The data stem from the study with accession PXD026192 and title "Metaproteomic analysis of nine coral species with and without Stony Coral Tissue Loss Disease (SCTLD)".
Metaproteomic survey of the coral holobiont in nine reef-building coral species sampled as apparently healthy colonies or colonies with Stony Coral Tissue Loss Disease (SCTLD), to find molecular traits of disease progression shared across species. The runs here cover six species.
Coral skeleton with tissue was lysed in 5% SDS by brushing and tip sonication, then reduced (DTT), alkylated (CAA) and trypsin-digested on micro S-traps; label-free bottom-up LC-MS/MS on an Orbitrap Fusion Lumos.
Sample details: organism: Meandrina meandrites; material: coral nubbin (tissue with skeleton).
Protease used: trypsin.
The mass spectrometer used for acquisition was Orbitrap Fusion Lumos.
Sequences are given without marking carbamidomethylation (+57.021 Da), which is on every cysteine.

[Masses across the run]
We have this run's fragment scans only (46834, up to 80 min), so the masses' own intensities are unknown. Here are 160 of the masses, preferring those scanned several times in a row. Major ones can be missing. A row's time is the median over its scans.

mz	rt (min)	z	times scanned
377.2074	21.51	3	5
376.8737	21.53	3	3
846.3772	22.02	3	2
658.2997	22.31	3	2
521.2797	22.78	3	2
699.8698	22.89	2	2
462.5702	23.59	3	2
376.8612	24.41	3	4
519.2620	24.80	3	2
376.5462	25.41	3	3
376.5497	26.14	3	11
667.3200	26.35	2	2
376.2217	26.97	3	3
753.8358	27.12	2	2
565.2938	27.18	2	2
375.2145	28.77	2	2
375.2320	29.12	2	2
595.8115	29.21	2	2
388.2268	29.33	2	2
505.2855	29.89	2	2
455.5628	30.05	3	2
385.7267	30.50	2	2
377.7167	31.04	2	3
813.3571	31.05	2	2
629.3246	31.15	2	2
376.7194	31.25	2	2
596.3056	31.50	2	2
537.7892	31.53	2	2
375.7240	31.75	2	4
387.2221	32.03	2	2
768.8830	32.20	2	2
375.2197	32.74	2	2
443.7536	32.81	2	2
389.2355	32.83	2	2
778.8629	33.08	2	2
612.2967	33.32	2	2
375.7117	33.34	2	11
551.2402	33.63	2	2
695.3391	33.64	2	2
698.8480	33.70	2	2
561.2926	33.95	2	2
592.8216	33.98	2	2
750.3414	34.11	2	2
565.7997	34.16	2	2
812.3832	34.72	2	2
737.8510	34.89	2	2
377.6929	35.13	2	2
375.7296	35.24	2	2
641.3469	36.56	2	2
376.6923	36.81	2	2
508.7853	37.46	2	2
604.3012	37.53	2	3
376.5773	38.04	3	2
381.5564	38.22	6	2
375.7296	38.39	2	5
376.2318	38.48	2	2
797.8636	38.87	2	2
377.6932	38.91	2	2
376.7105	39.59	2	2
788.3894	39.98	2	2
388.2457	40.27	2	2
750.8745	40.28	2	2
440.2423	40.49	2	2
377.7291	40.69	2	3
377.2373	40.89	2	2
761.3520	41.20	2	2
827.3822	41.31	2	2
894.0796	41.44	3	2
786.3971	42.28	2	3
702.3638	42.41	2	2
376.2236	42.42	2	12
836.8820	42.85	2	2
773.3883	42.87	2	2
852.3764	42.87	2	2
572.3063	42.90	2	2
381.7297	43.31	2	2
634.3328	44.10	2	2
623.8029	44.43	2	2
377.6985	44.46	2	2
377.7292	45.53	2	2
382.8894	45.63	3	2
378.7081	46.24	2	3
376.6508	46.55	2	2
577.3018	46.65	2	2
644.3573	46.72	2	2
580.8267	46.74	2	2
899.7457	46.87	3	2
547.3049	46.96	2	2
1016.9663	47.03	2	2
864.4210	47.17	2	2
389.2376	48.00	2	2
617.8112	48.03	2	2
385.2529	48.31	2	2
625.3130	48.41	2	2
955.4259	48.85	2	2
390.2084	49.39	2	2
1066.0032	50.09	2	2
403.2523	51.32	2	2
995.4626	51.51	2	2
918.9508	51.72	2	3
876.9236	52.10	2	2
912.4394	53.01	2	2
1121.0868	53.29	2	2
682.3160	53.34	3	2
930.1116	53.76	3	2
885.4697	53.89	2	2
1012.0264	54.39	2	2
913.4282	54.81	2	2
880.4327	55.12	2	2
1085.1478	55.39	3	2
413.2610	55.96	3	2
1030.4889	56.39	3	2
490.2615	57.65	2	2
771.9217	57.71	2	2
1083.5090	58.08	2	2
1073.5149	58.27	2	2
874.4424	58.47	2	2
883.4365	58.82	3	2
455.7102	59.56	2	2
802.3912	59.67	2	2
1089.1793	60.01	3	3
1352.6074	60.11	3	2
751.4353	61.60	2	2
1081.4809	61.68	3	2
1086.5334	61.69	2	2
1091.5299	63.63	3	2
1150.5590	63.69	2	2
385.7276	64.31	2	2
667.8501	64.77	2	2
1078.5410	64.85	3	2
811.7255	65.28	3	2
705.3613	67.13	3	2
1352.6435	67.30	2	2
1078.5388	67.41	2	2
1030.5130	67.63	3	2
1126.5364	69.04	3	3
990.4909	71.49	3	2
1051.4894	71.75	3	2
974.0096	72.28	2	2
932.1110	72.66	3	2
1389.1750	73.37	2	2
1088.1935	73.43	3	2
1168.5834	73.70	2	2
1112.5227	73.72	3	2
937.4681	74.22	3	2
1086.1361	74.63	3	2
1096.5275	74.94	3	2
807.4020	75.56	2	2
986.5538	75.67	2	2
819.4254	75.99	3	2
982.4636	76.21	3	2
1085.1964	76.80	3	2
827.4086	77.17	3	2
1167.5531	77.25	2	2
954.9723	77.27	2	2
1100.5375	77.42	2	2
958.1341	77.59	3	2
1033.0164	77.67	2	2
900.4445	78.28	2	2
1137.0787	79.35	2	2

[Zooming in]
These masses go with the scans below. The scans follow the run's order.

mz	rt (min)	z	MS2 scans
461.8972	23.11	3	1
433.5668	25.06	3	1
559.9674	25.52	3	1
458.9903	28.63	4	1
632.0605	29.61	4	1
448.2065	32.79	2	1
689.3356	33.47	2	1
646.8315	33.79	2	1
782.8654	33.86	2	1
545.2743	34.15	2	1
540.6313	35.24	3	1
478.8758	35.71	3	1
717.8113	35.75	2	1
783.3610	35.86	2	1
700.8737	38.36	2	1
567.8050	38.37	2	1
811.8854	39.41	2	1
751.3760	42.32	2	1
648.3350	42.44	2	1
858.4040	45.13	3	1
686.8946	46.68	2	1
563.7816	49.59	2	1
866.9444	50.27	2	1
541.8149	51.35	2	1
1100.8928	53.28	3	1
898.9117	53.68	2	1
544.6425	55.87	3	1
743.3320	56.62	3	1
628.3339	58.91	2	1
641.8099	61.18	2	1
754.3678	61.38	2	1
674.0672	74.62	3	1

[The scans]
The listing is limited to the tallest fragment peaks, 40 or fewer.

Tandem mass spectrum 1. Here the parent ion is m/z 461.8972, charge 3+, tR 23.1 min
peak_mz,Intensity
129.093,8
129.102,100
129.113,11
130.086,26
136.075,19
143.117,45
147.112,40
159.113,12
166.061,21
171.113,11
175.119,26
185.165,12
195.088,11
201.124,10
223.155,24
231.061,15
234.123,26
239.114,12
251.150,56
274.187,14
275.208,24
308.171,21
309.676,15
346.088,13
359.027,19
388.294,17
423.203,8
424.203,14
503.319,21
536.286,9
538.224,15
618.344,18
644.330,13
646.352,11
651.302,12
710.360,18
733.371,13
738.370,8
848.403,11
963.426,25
Best candidate: not identified

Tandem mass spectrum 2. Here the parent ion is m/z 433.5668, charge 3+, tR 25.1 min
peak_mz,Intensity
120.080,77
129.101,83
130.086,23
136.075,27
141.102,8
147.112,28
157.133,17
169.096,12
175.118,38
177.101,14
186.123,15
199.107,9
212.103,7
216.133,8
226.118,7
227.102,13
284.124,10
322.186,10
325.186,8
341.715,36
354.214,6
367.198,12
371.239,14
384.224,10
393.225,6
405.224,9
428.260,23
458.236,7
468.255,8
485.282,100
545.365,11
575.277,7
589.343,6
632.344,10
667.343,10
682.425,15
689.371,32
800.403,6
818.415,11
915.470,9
Best candidate: TKPAPDGFGGPVR - probable
Identified fragments: F immonium at 120.08; internal-PA-CO at 141.10; internal-PA at 169.10; y1+ at 175.12; y3++ at 186.12; internal-GGP at 212.10; internal-APD at 284.12; y3-NH3+ at 354.21; y3+ at 371.24; y4+ at 428.26; y5-NH3+ at 468.26; y5+ at 485.28; y6+ at 632.34; b7+ at 667.34; y7+ at 689.37

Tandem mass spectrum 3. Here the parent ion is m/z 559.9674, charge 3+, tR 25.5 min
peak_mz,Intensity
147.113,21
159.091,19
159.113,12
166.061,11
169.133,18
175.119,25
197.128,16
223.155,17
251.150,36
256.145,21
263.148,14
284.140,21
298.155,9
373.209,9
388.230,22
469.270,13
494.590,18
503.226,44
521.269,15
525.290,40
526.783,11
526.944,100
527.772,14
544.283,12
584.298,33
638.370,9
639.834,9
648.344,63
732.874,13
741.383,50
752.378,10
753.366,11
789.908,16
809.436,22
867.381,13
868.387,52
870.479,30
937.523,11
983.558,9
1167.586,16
Best candidate: none found

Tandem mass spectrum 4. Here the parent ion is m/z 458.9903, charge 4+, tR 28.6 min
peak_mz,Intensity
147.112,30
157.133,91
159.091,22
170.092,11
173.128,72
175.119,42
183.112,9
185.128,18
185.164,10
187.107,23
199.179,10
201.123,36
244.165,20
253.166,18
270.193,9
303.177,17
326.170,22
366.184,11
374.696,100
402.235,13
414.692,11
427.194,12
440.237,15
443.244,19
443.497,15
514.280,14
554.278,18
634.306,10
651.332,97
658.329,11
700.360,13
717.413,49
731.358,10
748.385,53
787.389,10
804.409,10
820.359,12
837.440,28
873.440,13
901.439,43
Best candidate: AIIRPM[+15.9949]WSNPPNHGAR - probable
Identified fragments: a2+ at 157.13; W immonium at 159.09; y1+ at 175.12; b2+ at 185.13; internal-IR at 270.19; y3+ at 303.18; y6++ at 326.17; y7-NH3++ at 366.18; y7++ at 374.70; y4+ at 440.24; internal-IRPM[+15.9949] at 514.28; y5+ at 554.28; y6-NH3+ at 634.31; y6+ at 651.33; y7-NH3+ at 731.36; y7+ at 748.39

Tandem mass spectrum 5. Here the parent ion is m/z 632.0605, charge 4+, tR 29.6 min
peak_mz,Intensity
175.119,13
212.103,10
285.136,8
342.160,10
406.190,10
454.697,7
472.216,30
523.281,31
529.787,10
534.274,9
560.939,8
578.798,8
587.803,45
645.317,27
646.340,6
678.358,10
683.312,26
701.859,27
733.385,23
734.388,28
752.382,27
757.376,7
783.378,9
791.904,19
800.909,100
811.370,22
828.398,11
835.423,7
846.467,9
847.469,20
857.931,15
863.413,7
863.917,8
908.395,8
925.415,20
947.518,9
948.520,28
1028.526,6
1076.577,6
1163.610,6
Best candidate: no confident match

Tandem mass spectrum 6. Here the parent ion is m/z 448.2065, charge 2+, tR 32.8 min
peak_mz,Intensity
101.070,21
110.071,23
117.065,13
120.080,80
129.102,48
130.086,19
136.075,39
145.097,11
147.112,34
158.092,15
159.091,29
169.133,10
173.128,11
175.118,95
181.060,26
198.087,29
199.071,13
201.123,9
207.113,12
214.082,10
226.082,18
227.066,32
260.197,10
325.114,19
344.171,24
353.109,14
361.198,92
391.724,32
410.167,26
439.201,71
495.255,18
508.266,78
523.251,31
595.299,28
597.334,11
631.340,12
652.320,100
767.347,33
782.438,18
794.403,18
Best candidate: QDGSFWR - secure
Identified fragments: a1+ at 101.07; F immonium at 120.08; y1-NH3+ at 158.09; W immonium at 159.09; y1+ at 175.12; b2-H2O+ at 226.08; b2-NH3+ at 227.07; y2-NH3+ at 344.17; y2+ at 361.20; prec-H2O++ at 439.20; y3+ at 508.27; y4+ at 595.30; y5+ at 652.32; y6+ at 767.35

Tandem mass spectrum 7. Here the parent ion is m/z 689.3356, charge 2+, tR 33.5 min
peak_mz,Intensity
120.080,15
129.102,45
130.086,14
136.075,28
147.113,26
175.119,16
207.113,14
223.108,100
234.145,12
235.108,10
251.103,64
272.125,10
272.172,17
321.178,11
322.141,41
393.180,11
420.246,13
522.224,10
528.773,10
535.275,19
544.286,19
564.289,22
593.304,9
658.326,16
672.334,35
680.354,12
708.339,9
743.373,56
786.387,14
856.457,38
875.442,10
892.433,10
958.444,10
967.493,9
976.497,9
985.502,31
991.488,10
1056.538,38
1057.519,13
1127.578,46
Best candidate: SYAAEIAHN[+0.9840]VSSK - secure
Identified fragments: y1-H2O+ at 129.10; y1-NH3+ at 130.09; Y immonium at 136.08; y1+ at 147.11; internal-YA-CO at 207.11; a2+ at 223.11; y2+ at 234.15; internal-YA at 235.11; b2+ at 251.10; internal-AAE at 272.13; y3+ at 321.18; b3+ at 322.14; b4+ at 393.18; y4+ at 420.25; b5+ at 522.22; y10++ at 528.77; y5+ at 535.28; y11++ at 564.29; y6+ at 672.33; y7+ at 743.37; y8+ at 856.46; b9+ at 958.44; y9-H2O+ at 967.49; y9+ at 985.50; y10+ at 1056.54; b10+ at 1057.52; y11+ at 1127.58

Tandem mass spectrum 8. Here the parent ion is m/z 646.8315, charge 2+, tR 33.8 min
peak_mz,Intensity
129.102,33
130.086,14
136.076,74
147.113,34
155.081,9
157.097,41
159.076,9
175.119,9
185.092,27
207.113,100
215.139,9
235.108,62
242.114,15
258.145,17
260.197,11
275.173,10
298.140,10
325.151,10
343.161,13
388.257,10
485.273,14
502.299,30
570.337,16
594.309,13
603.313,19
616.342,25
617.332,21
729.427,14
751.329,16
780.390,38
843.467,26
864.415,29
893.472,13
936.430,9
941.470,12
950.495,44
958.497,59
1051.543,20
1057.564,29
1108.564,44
Best candidate: SPGTGLYDNLQK - secure
Identified fragments: y1-H2O+ at 129.10; y1-NH3+ at 130.09; Y immonium at 136.08; y1+ at 147.11; internal-PG at 155.08; a2+ at 157.10; internal-GT at 159.08; b2+ at 185.09; b3+ at 242.11; y2-NH3+ at 258.15; y2+ at 275.17; b4-H2O+ at 325.15; b4+ at 343.16; y3+ at 388.26; y4-NH3+ at 485.27; y4+ at 502.30; y11-H2O++ at 594.31; y11++ at 603.31; y5+ at 617.33; y6+ at 780.39; y7+ at 893.47; y8+ at 950.50; y9+ at 1051.54; y10+ at 1108.56

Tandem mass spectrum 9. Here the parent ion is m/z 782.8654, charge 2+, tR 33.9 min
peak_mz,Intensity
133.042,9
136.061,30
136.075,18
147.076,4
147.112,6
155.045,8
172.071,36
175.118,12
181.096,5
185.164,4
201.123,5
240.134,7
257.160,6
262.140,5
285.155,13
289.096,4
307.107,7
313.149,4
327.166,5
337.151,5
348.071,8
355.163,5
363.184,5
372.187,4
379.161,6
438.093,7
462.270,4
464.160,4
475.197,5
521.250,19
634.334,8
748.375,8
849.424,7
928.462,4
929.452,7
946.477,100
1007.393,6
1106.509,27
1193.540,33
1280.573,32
Best candidate: GNLSSCPTNLGTGMR - secure
Identified fragments: C(cam) immonium at 133.04; b2-NH3+ at 155.05; b2+ at 172.07; y1+ at 175.12; internal-LS at 201.12; a3+ at 257.16; b3+ at 285.16; internal-PTN at 313.15; b4-NH3+ at 355.16; y3+ at 363.18; b4+ at 372.19; y5+ at 521.25; y6+ at 634.33; y7+ at 748.38; y8+ at 849.42; y9-H2O+ at 928.46; y9-NH3+ at 929.45; y9+ at 946.48; y10+ at 1106.51; y11+ at 1193.54; y12+ at 1280.57

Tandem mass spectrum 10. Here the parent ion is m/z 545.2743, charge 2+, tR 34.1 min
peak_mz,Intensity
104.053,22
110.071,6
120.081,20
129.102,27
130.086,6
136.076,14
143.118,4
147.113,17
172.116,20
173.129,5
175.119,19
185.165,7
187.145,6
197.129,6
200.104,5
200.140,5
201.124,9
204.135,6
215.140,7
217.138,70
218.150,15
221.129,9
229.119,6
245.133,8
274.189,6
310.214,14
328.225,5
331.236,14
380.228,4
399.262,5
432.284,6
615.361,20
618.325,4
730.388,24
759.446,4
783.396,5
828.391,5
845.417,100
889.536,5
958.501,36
Best candidate: MLDDNNLVR - secure
Identified fragments: M immonium at 104.05; y1+ at 175.12; internal-LD-CO at 201.12; a2+ at 217.14; internal-LD at 229.12; b2+ at 245.13; y2+ at 274.19; y5+ at 615.36; y6+ at 730.39; y7-NH3+ at 828.39; y7+ at 845.42; y8+ at 958.50

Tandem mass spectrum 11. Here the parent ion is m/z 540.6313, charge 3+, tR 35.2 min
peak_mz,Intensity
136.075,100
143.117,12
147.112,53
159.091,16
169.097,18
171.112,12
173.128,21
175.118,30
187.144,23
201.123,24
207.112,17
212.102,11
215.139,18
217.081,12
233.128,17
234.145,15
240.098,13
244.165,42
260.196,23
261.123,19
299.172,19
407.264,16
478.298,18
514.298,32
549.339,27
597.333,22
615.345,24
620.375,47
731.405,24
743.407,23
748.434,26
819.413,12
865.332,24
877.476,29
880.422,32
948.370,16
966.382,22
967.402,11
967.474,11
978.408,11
Best candidate: KQGSLTQEQAAAFLK - secure
Identified fragments: y1+ at 147.11; internal-SL-CO at 173.13; internal-LT-CO at 187.14; internal-SL at 201.12; internal-LT at 215.14; y2+ at 260.20; b6-H2O++ at 299.17; y3+ at 407.26; y4+ at 478.30; b5+ at 514.30; y5+ at 549.34; b6-H2O+ at 597.33; b6+ at 615.35; y6+ at 620.38; y7-NH3+ at 731.41; b7+ at 743.41; y7+ at 748.43; y8+ at 877.48

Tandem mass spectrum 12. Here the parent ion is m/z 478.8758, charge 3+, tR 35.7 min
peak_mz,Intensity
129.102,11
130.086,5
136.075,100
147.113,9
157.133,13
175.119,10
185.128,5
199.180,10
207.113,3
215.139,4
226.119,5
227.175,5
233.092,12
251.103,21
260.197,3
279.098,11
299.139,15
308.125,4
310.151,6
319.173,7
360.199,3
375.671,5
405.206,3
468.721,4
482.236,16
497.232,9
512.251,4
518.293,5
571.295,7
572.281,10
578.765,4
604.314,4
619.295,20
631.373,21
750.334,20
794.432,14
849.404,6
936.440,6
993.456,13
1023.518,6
Best candidate: YDYGSVMHYGSR - secure
Identified fragments: Y immonium at 136.08; y1+ at 175.12; a2+ at 251.10; b2+ at 279.10; internal-YGS at 308.13; y5++ at 310.15; y3+ at 319.17; y6++ at 375.67; y8++ at 468.72; y4+ at 482.24; y9++ at 497.23; y10++ at 578.77; y5+ at 619.30; y6+ at 750.33; y7+ at 849.40; y8+ at 936.44; y9+ at 993.46

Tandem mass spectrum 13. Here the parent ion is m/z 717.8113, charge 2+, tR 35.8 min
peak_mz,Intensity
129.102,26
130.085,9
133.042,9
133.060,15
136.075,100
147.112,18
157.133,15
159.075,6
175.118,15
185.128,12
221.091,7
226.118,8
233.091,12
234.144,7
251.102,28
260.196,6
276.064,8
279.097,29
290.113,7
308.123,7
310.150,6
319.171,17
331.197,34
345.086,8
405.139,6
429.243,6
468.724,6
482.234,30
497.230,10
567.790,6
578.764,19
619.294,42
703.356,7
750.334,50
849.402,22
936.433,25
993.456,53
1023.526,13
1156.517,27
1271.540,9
Same neutral mass as scan 12, at another charge and at about the same time. Shared peaks include that scan's y5+, y6+, y7+, y8+, y8++, y9+, y9++ and y10++.
Best candidate: YDYGSVMHYGSR - secure
Identified fragments: Y immonium at 136.08; y1+ at 175.12; internal-YG at 221.09; a2+ at 251.10; b2+ at 279.10; internal-YGS-H2O at 290.11; internal-YGS at 308.12; y3+ at 319.17; y8++ at 468.72; y4+ at 482.23; y9++ at 497.23; y10++ at 578.76; y5+ at 619.29; y6+ at 750.33; y7+ at 849.40; y8+ at 936.43; y9+ at 993.46; y10+ at 1156.52; y11+ at 1271.54

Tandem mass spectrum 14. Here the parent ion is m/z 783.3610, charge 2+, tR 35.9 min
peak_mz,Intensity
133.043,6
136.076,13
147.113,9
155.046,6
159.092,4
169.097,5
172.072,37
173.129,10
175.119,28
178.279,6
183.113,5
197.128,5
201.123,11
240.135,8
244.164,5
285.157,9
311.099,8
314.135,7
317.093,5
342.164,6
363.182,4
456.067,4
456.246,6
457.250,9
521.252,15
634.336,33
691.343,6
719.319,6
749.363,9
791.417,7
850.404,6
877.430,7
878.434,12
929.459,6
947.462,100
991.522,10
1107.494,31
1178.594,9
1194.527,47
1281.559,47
Relative to scan 9, this peptide measures about 0.99 Da heavier. The peaks in common include that scan's b2+, b3+, y1+, y3+, y5+ and y6+. Shifted by that mass: that scan's y7+ to 749.36, y8+ to 850.40, y9+ to 947.46, y10+ to 1107.49, y11+ to 1194.53.
Best candidate: GNLSSCPTN[+0.9840]LGTGMR - secure
Identified fragments: C(cam) immonium at 133.04; b2-NH3+ at 155.05; b2+ at 172.07; internal-LS-CO at 173.13; y1+ at 175.12; internal-LS-H2O at 183.11; internal-LS at 201.12; b3+ at 285.16; internal-PTN[+0.9840] at 314.14; y3+ at 363.18; y5+ at 521.25; y6+ at 634.34; y7+ at 749.36; y8+ at 850.40; y9-H2O+ at 929.46; y9+ at 947.46; y10+ at 1107.49; y11+ at 1194.53; y12+ at 1281.56

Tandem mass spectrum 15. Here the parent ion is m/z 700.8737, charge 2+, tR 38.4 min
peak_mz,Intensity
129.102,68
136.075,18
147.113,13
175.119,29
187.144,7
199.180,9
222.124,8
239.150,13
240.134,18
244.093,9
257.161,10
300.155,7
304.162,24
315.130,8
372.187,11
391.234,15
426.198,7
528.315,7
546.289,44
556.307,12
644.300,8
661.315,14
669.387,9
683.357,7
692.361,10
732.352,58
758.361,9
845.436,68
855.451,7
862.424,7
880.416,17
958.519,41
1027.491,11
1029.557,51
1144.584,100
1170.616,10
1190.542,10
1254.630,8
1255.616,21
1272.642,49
Best candidate: KQDALIADLEER - secure
Identified fragments: y1+ at 175.12; b2-H2O+ at 239.15; b2-NH3+ at 240.13; internal-QD at 244.09; b2+ at 257.16; internal-DAL at 300.16; y2+ at 304.16; internal-QDA at 315.13; b3+ at 372.19; b4-NH3+ at 426.20; a5+ at 528.32; y4+ at 546.29; b5+ at 556.31; y5+ at 661.32; b6+ at 669.39; prec-NH3++ at 692.36; y6+ at 732.35; y7+ at 845.44; b8+ at 855.45; y8+ at 958.52; y9+ at 1029.56; y10+ at 1144.58; y11-H2O+ at 1254.63; y11-NH3+ at 1255.62; y11+ at 1272.64

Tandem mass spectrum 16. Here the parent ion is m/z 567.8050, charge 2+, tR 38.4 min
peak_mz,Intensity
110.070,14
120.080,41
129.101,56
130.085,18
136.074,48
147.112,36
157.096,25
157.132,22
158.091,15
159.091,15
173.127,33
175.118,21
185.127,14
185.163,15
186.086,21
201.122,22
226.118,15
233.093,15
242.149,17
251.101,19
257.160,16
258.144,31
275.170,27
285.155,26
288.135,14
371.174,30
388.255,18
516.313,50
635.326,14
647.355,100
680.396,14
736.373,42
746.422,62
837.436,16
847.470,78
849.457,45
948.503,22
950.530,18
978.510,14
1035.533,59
Best candidate: VGMTVMGAIQK - secure
Identified fragments: a2+ at 129.10; y1-NH3+ at 130.09; y1+ at 147.11; b2+ at 157.10; internal-AI-CO at 157.13; internal-TV-CO at 173.13; internal-AI at 185.13; internal-TV at 201.12; internal-MT at 233.09; internal-IQ at 242.15; y2-H2O+ at 257.16; y2-NH3+ at 258.14; y2+ at 275.17; b3+ at 288.14; b4-H2O+ at 371.17; y3+ at 388.26; y5+ at 516.31; y6+ at 647.36; y7+ at 746.42; y8+ at 847.47; y9+ at 978.51; y10+ at 1035.53

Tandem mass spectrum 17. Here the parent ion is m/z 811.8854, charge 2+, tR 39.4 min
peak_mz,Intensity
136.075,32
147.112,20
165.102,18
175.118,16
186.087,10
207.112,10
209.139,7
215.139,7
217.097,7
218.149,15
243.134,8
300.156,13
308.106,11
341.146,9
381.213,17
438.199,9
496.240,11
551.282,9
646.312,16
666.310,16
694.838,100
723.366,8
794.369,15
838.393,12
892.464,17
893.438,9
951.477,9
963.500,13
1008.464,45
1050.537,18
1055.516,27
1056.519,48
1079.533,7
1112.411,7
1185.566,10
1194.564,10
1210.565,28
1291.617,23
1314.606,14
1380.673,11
Best candidate: YAPPDQIDQVDYAK - secure
Identified fragments: Y immonium at 136.08; y1+ at 147.11; a2+ at 207.11; b2-H2O+ at 217.10; y2+ at 218.15; internal-PDQ at 341.15; y3+ at 381.21; internal-PPDQ at 438.20; y4+ at 496.24; internal-PPDQI at 551.28; y11++ at 646.31; internal-PPDQID at 666.31; y12++ at 694.84; y6+ at 723.37; y7+ at 838.39; y8+ at 951.48; y9+ at 1079.53; y10+ at 1194.56; y11+ at 1291.62

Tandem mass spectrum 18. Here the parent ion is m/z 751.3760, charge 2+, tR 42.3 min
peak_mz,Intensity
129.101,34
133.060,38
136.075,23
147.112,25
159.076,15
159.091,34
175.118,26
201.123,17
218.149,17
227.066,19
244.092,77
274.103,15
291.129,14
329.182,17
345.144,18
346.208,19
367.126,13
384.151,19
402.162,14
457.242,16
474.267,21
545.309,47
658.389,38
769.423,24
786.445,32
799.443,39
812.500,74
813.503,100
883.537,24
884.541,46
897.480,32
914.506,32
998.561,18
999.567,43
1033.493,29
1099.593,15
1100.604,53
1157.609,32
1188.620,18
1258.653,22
Best candidate: DQTGWQQLAQQAK - secure
Identified fragments: y1-H2O+ at 129.10; y1+ at 147.11; internal-TG at 159.08; W immonium at 159.09; y2-NH3+ at 201.12; y2+ at 218.15; b2-NH3+ at 227.07; b2+ at 244.09; y3-NH3+ at 329.18; b3+ at 345.14; y3+ at 346.21; b4-H2O+ at 384.15; b4+ at 402.16; y4-NH3+ at 457.24; y4+ at 474.27; y5+ at 545.31; y6+ at 658.39; y7-NH3+ at 769.42; y7+ at 786.45; y8-NH3+ at 897.48; y8+ at 914.51; y10+ at 1157.61; y11+ at 1258.65

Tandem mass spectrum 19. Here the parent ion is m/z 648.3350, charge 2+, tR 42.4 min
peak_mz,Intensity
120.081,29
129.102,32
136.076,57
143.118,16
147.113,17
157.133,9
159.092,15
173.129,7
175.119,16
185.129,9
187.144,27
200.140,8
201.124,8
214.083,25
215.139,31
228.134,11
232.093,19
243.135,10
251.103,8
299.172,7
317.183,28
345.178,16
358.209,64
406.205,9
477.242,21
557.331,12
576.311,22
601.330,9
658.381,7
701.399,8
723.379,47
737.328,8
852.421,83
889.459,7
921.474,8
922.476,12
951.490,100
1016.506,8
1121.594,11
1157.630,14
Best candidate: SSGIVEFVASGSR - secure
Identified fragments: F immonium at 120.08; y1+ at 175.12; b3-H2O+ at 214.08; b3+ at 232.09; a4+ at 317.18; b4+ at 345.18; y4+ at 406.21; y5+ at 477.24; y6+ at 576.31; y7+ at 723.38; y8+ at 852.42; y9+ at 951.49; b11-H2O+ at 1016.51; y11+ at 1121.59

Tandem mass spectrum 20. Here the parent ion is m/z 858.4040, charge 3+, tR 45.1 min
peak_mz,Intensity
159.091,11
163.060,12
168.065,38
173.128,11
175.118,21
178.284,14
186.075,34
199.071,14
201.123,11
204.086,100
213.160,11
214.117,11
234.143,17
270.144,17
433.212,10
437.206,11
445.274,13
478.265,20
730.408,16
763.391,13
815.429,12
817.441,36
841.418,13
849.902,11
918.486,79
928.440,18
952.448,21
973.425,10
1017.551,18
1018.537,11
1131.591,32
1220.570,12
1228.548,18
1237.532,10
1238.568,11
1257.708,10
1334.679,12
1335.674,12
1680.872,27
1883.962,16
Best candidate: none found

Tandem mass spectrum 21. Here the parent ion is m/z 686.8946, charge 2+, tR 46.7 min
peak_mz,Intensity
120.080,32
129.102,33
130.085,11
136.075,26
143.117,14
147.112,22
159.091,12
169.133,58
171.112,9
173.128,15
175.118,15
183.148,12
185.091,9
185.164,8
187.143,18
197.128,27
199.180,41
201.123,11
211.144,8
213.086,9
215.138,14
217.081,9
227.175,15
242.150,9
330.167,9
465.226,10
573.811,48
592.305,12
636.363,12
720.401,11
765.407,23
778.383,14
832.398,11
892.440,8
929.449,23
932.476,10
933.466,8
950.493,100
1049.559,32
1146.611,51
Best candidate: IIPVGQETFAGLK - secure
Identified fragments: F immonium at 120.08; y1-H2O+ at 129.10; y1-NH3+ at 130.09; internal-GL-CO at 143.12; y1+ at 147.11; internal-PV-CO at 169.13; internal-GL at 171.11; internal-IP-CO at 183.15; internal-PV at 197.13; a2+ at 199.18; internal-IP at 211.14; b2+ at 227.18; internal-AGL at 242.15; y11++ at 573.81; y6+ at 636.36; y7+ at 765.41; y9-H2O+ at 932.48; y9-NH3+ at 933.47; y9+ at 950.49; y10+ at 1049.56; y11+ at 1146.61

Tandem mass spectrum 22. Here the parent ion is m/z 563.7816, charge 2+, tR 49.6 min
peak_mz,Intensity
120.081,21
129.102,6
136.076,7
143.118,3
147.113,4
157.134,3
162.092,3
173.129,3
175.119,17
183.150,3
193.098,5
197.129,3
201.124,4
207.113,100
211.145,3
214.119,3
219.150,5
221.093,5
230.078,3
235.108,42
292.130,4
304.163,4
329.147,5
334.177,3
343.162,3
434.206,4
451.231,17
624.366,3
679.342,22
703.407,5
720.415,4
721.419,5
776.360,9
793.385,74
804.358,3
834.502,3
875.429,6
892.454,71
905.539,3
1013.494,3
Best candidate: unknown

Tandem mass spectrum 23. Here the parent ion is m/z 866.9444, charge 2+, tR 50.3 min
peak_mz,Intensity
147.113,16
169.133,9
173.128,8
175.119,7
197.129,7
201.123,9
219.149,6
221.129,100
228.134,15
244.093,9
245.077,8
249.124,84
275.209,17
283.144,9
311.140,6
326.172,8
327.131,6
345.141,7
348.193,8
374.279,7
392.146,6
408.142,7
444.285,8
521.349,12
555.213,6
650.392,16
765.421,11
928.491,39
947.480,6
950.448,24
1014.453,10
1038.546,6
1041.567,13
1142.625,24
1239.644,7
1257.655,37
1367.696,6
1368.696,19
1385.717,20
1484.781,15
Best candidate: TFVQDTIYDEFVKK - secure
Identified fragments: y1+ at 147.11; a2+ at 221.13; internal-VQ at 228.13; internal-QD at 244.09; internal-DE at 245.08; b2+ at 249.12; y2+ at 275.21; internal-QDT-H2O at 327.13; internal-QDT at 345.14; b3+ at 348.19; y3+ at 374.28; internal-DEF at 392.15; internal-YDE at 408.14; y4+ at 521.35; internal-YDEF at 555.21; y5+ at 650.39; y6+ at 765.42; y7+ at 928.49; b8-H2O+ at 950.45; y8+ at 1041.57; y9+ at 1142.63; y10-H2O+ at 1239.64; y10+ at 1257.66; y11-H2O+ at 1367.70; y11-NH3+ at 1368.70; y11+ at 1385.72; y12+ at 1484.78

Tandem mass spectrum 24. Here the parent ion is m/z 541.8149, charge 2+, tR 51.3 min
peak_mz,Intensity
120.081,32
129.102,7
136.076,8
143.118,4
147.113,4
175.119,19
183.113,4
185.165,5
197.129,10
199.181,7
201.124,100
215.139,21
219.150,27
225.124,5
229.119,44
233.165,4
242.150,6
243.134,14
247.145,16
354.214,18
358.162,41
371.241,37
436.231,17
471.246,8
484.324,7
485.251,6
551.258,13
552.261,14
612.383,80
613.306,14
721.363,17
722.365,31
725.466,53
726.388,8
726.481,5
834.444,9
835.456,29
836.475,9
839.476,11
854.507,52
Best candidate: DIELAGLPVR - secure
Identified fragments: y1+ at 175.12; internal-PV at 197.13; a2+ at 201.12; internal-IE-CO at 215.14; internal-IE-H2O at 225.12; b2+ at 229.12; internal-LAG at 242.15; internal-IE at 243.13; y3-NH3+ at 354.21; b3+ at 358.16; y3+ at 371.24; b4+ at 471.25; y4+ at 484.32; y6+ at 612.38; y7+ at 725.47; y8+ at 854.51

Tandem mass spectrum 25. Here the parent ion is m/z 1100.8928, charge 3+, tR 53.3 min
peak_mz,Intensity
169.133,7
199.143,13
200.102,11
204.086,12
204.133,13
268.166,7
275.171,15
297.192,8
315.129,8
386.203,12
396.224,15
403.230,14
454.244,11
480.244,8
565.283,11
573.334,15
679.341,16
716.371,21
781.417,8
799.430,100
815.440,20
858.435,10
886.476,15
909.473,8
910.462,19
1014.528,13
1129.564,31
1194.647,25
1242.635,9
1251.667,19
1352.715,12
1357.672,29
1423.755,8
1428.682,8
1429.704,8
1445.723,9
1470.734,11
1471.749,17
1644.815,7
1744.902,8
Best candidate: none found

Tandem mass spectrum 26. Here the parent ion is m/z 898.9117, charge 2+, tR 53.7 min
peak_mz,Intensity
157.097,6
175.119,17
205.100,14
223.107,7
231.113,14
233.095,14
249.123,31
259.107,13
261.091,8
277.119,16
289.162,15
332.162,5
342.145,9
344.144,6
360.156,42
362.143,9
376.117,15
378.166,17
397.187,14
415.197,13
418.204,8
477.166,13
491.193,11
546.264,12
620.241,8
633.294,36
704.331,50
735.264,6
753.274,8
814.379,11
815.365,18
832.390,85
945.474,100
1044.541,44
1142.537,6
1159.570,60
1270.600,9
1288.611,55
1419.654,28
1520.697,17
Best candidate: EFNMDDVIQASQENR picked at isotope +1 - favoured; EFN[+0.9840]MDDVIQASQENR - outside chance
Identified fragments under the best match: y1+ at 175.12; a2+ at 249.12; b2-H2O+ at 259.11; b2+ at 277.12; y2+ at 289.16; y3+ at 418.20; y4+ at 546.26; y5+ at 633.29; y6+ at 704.33; y7-H2O+ at 814.38; y7-NH3+ at 815.37; y7+ at 832.39; y8+ at 945.47; y9+ at 1044.54; y10-NH3+ at 1142.54; y10+ at 1159.57

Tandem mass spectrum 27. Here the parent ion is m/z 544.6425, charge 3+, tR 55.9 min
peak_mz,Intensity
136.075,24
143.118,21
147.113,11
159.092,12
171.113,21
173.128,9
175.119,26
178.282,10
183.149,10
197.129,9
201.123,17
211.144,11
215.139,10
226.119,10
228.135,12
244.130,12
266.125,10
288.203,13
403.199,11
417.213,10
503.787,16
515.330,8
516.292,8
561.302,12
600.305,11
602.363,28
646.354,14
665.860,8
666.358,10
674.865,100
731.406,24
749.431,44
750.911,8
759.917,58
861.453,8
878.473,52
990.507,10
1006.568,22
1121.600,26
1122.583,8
Best candidate: LGIGGLDKEFSNIIR - secure
Identified fragments: a2+ at 143.12; b2+ at 171.11; y1+ at 175.12; internal-NI at 228.14; internal-DK at 244.13; y2+ at 288.20; y8++ at 503.79; y4+ at 515.33; y9++ at 561.30; y5+ at 602.36; y11++ at 646.35; y12-H2O++ at 665.86; y12-NH3++ at 666.36; y12++ at 674.87; y13++ at 731.41; y6+ at 749.43; y14-H2O++ at 750.91; y14++ at 759.92; y7-NH3+ at 861.45; y7+ at 878.47; y8+ at 1006.57; y9+ at 1121.60

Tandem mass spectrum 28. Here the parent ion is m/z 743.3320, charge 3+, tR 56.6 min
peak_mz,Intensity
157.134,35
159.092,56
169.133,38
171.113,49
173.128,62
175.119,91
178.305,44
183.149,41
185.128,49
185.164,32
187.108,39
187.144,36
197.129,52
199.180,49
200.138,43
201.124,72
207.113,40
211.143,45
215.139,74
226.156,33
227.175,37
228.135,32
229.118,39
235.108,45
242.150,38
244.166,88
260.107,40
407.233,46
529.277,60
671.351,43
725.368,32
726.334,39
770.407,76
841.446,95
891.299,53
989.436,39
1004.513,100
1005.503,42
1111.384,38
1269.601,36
Best candidate: CDIDEEEYGIYAVTYYPK - probable
Identified fragments: y2-H2O+ at 226.16; y2+ at 244.17; y3+ at 407.23; y5+ at 671.35; y6+ at 770.41; y7+ at 841.45; b7+ at 891.30; y8+ at 1004.51; b9+ at 1111.38

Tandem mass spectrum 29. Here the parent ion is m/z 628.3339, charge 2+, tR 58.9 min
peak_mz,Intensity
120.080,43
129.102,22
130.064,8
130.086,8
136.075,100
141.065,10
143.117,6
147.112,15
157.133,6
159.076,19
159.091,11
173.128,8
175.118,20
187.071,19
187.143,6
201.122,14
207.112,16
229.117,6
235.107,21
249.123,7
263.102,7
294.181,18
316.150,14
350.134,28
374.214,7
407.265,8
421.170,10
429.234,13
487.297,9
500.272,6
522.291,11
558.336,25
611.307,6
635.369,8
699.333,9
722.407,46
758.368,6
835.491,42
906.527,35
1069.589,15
Best candidate: GEYALSLDIFK - secure
Identified fragments: F immonium at 120.08; y1-H2O+ at 129.10; y1-NH3+ at 130.09; Y immonium at 136.08; y1+ at 147.11; a2+ at 159.08; internal-LS-CO at 173.13; b2+ at 187.07; internal-LS at 201.12; internal-YA-CO at 207.11; internal-LD at 229.12; internal-YA at 235.11; y2+ at 294.18; internal-SLD at 316.15; b3+ at 350.13; y3+ at 407.27; b4+ at 421.17; internal-LSLD at 429.23; y4+ at 522.29; y5+ at 635.37; y6+ at 722.41; y7+ at 835.49; y8+ at 906.53; y9+ at 1069.59

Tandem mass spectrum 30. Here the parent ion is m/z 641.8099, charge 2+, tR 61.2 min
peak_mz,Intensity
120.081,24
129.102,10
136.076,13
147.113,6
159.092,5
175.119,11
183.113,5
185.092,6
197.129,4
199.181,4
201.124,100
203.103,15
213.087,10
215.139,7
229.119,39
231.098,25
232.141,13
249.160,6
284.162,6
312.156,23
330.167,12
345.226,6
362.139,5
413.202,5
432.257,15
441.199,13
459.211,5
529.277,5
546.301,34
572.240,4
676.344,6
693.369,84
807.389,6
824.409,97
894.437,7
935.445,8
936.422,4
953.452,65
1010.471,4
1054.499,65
Best candidate: DLTEMFNSLGR - secure
Identified fragments: F immonium at 120.08; y1+ at 175.12; internal-LT-H2O at 197.13; a2+ at 201.12; internal-TE-CO at 203.10; internal-TE-H2O at 213.09; internal-LT at 215.14; b2+ at 229.12; internal-TE at 231.10; y2+ at 232.14; b3-H2O+ at 312.16; b3+ at 330.17; y3+ at 345.23; internal-TEM at 362.14; y4+ at 432.26; b4-H2O+ at 441.20; b4+ at 459.21; y5-NH3+ at 529.28; y5+ at 546.30; b5-H2O+ at 572.24; y6-NH3+ at 676.34; y6+ at 693.37; y7-NH3+ at 807.39; y7+ at 824.41; y8-H2O+ at 935.45; y8-NH3+ at 936.42; y8+ at 953.45; y9+ at 1054.50

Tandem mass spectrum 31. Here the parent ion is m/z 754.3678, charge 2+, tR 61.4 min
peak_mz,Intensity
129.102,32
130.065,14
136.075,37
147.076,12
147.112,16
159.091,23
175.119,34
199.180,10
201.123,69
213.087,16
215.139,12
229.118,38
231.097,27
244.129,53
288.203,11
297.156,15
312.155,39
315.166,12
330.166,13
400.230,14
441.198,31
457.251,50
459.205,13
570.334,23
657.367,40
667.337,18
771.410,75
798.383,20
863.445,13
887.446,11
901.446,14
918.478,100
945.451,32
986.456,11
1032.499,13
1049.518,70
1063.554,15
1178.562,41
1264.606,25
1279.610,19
Compared with scan 30, this peptide measures about 225.12 Da heavier. The peaks in common include scan 30's b2+, b3+ and b4+. Shifted by that mass: that scan's y1+ to 400.23 (y3+ here), y2+ to 457.25 (y4+ here), y3+ to 570.33 (y5+ here), y4+ to 657.37 (y6+ here), y5+ to 771.41 (y7+ here).
Best candidate: DLTEMFNSLGRPQ - secure
Identified fragments: y1+ at 147.08; a2+ at 201.12; internal-TE-H2O at 213.09; internal-LT at 215.14; b2+ at 229.12; internal-TE at 231.10; y2+ at 244.13; internal-NSL-H2O at 297.16; b3-H2O+ at 312.16; internal-NSL at 315.17; b3+ at 330.17; y3+ at 400.23; b4-H2O+ at 441.20; y4+ at 457.25; b4+ at 459.21; y5+ at 570.33; y6+ at 657.37; y7+ at 771.41; y8-NH3+ at 901.45; y8+ at 918.48; y9-NH3+ at 1032.50; y9+ at 1049.52; y10+ at 1178.56; b11+ at 1264.61; y11+ at 1279.61

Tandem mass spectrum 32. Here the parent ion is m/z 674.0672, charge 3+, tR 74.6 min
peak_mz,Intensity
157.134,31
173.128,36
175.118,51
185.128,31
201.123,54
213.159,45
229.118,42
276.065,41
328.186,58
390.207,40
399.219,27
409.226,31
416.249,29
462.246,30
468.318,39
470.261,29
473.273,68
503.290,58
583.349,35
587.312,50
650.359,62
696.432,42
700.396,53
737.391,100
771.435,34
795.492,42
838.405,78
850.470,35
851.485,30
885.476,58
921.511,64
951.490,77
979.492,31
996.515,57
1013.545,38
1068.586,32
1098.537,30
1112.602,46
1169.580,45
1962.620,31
Best candidate: LDVLAALVLVQNALNGPATK - secure
Identified fragments: internal-LA-CO at 157.13; internal-LA at 185.13; a2+ at 201.12; internal-VL at 213.16; b2+ at 229.12; b3+ at 328.19; y4-NH3+ at 399.22; y4+ at 416.25; y5+ at 473.27; b6+ at 583.35; y6+ at 587.31; b7+ at 696.43; y7+ at 700.40; y8+ at 771.44; b8+ at 795.49; y9+ at 885.48; y10-NH3+ at 996.52; y10+ at 1013.55; y11+ at 1112.60

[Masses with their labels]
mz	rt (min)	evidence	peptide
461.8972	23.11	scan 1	not assigned
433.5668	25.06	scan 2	TKPAPDGFGGPVR
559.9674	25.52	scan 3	not assigned
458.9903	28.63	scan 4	AIIRPM[+15.9949]WSNPPNHGAR
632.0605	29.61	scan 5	not assigned
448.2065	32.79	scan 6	QDGSFWR
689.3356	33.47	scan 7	SYAAEIAHN[+0.9840]VSSK
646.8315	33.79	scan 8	SPGTGLYDNLQK
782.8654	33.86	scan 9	GNLSSCPTNLGTGMR
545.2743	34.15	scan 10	MLDDNNLVR
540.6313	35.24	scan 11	KQGSLTQEQAAAFLK
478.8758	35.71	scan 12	YDYGSVMHYGSR
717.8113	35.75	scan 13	YDYGSVMHYGSR
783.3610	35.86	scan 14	GNLSSCPTN[+0.9840]LGTGMR
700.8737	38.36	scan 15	KQDALIADLEER
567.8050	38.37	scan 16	VGMTVMGAIQK
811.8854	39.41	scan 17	YAPPDQIDQVDYAK
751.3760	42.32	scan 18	DQTGWQQLAQQAK
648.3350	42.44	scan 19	SSGIVEFVASGSR
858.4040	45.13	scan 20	not assigned
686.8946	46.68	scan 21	IIPVGQETFAGLK
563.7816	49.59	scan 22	not assigned
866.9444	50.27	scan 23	TFVQDTIYDEFVKK
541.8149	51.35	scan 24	DIELAGLPVR
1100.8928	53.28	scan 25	not assigned
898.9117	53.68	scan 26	EFNMDDVIQASQENR picked at isotope +1 (uncertain)
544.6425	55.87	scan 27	LGIGGLDKEFSNIIR
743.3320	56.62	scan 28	CDIDEEEYGIYAVTYYPK
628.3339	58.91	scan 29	GEYALSLDIFK
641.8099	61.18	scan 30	DLTEMFNSLGR
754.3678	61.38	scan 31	DLTEMFNSLGRPQ
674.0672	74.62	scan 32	LDVLAALVLVQNALNGPATK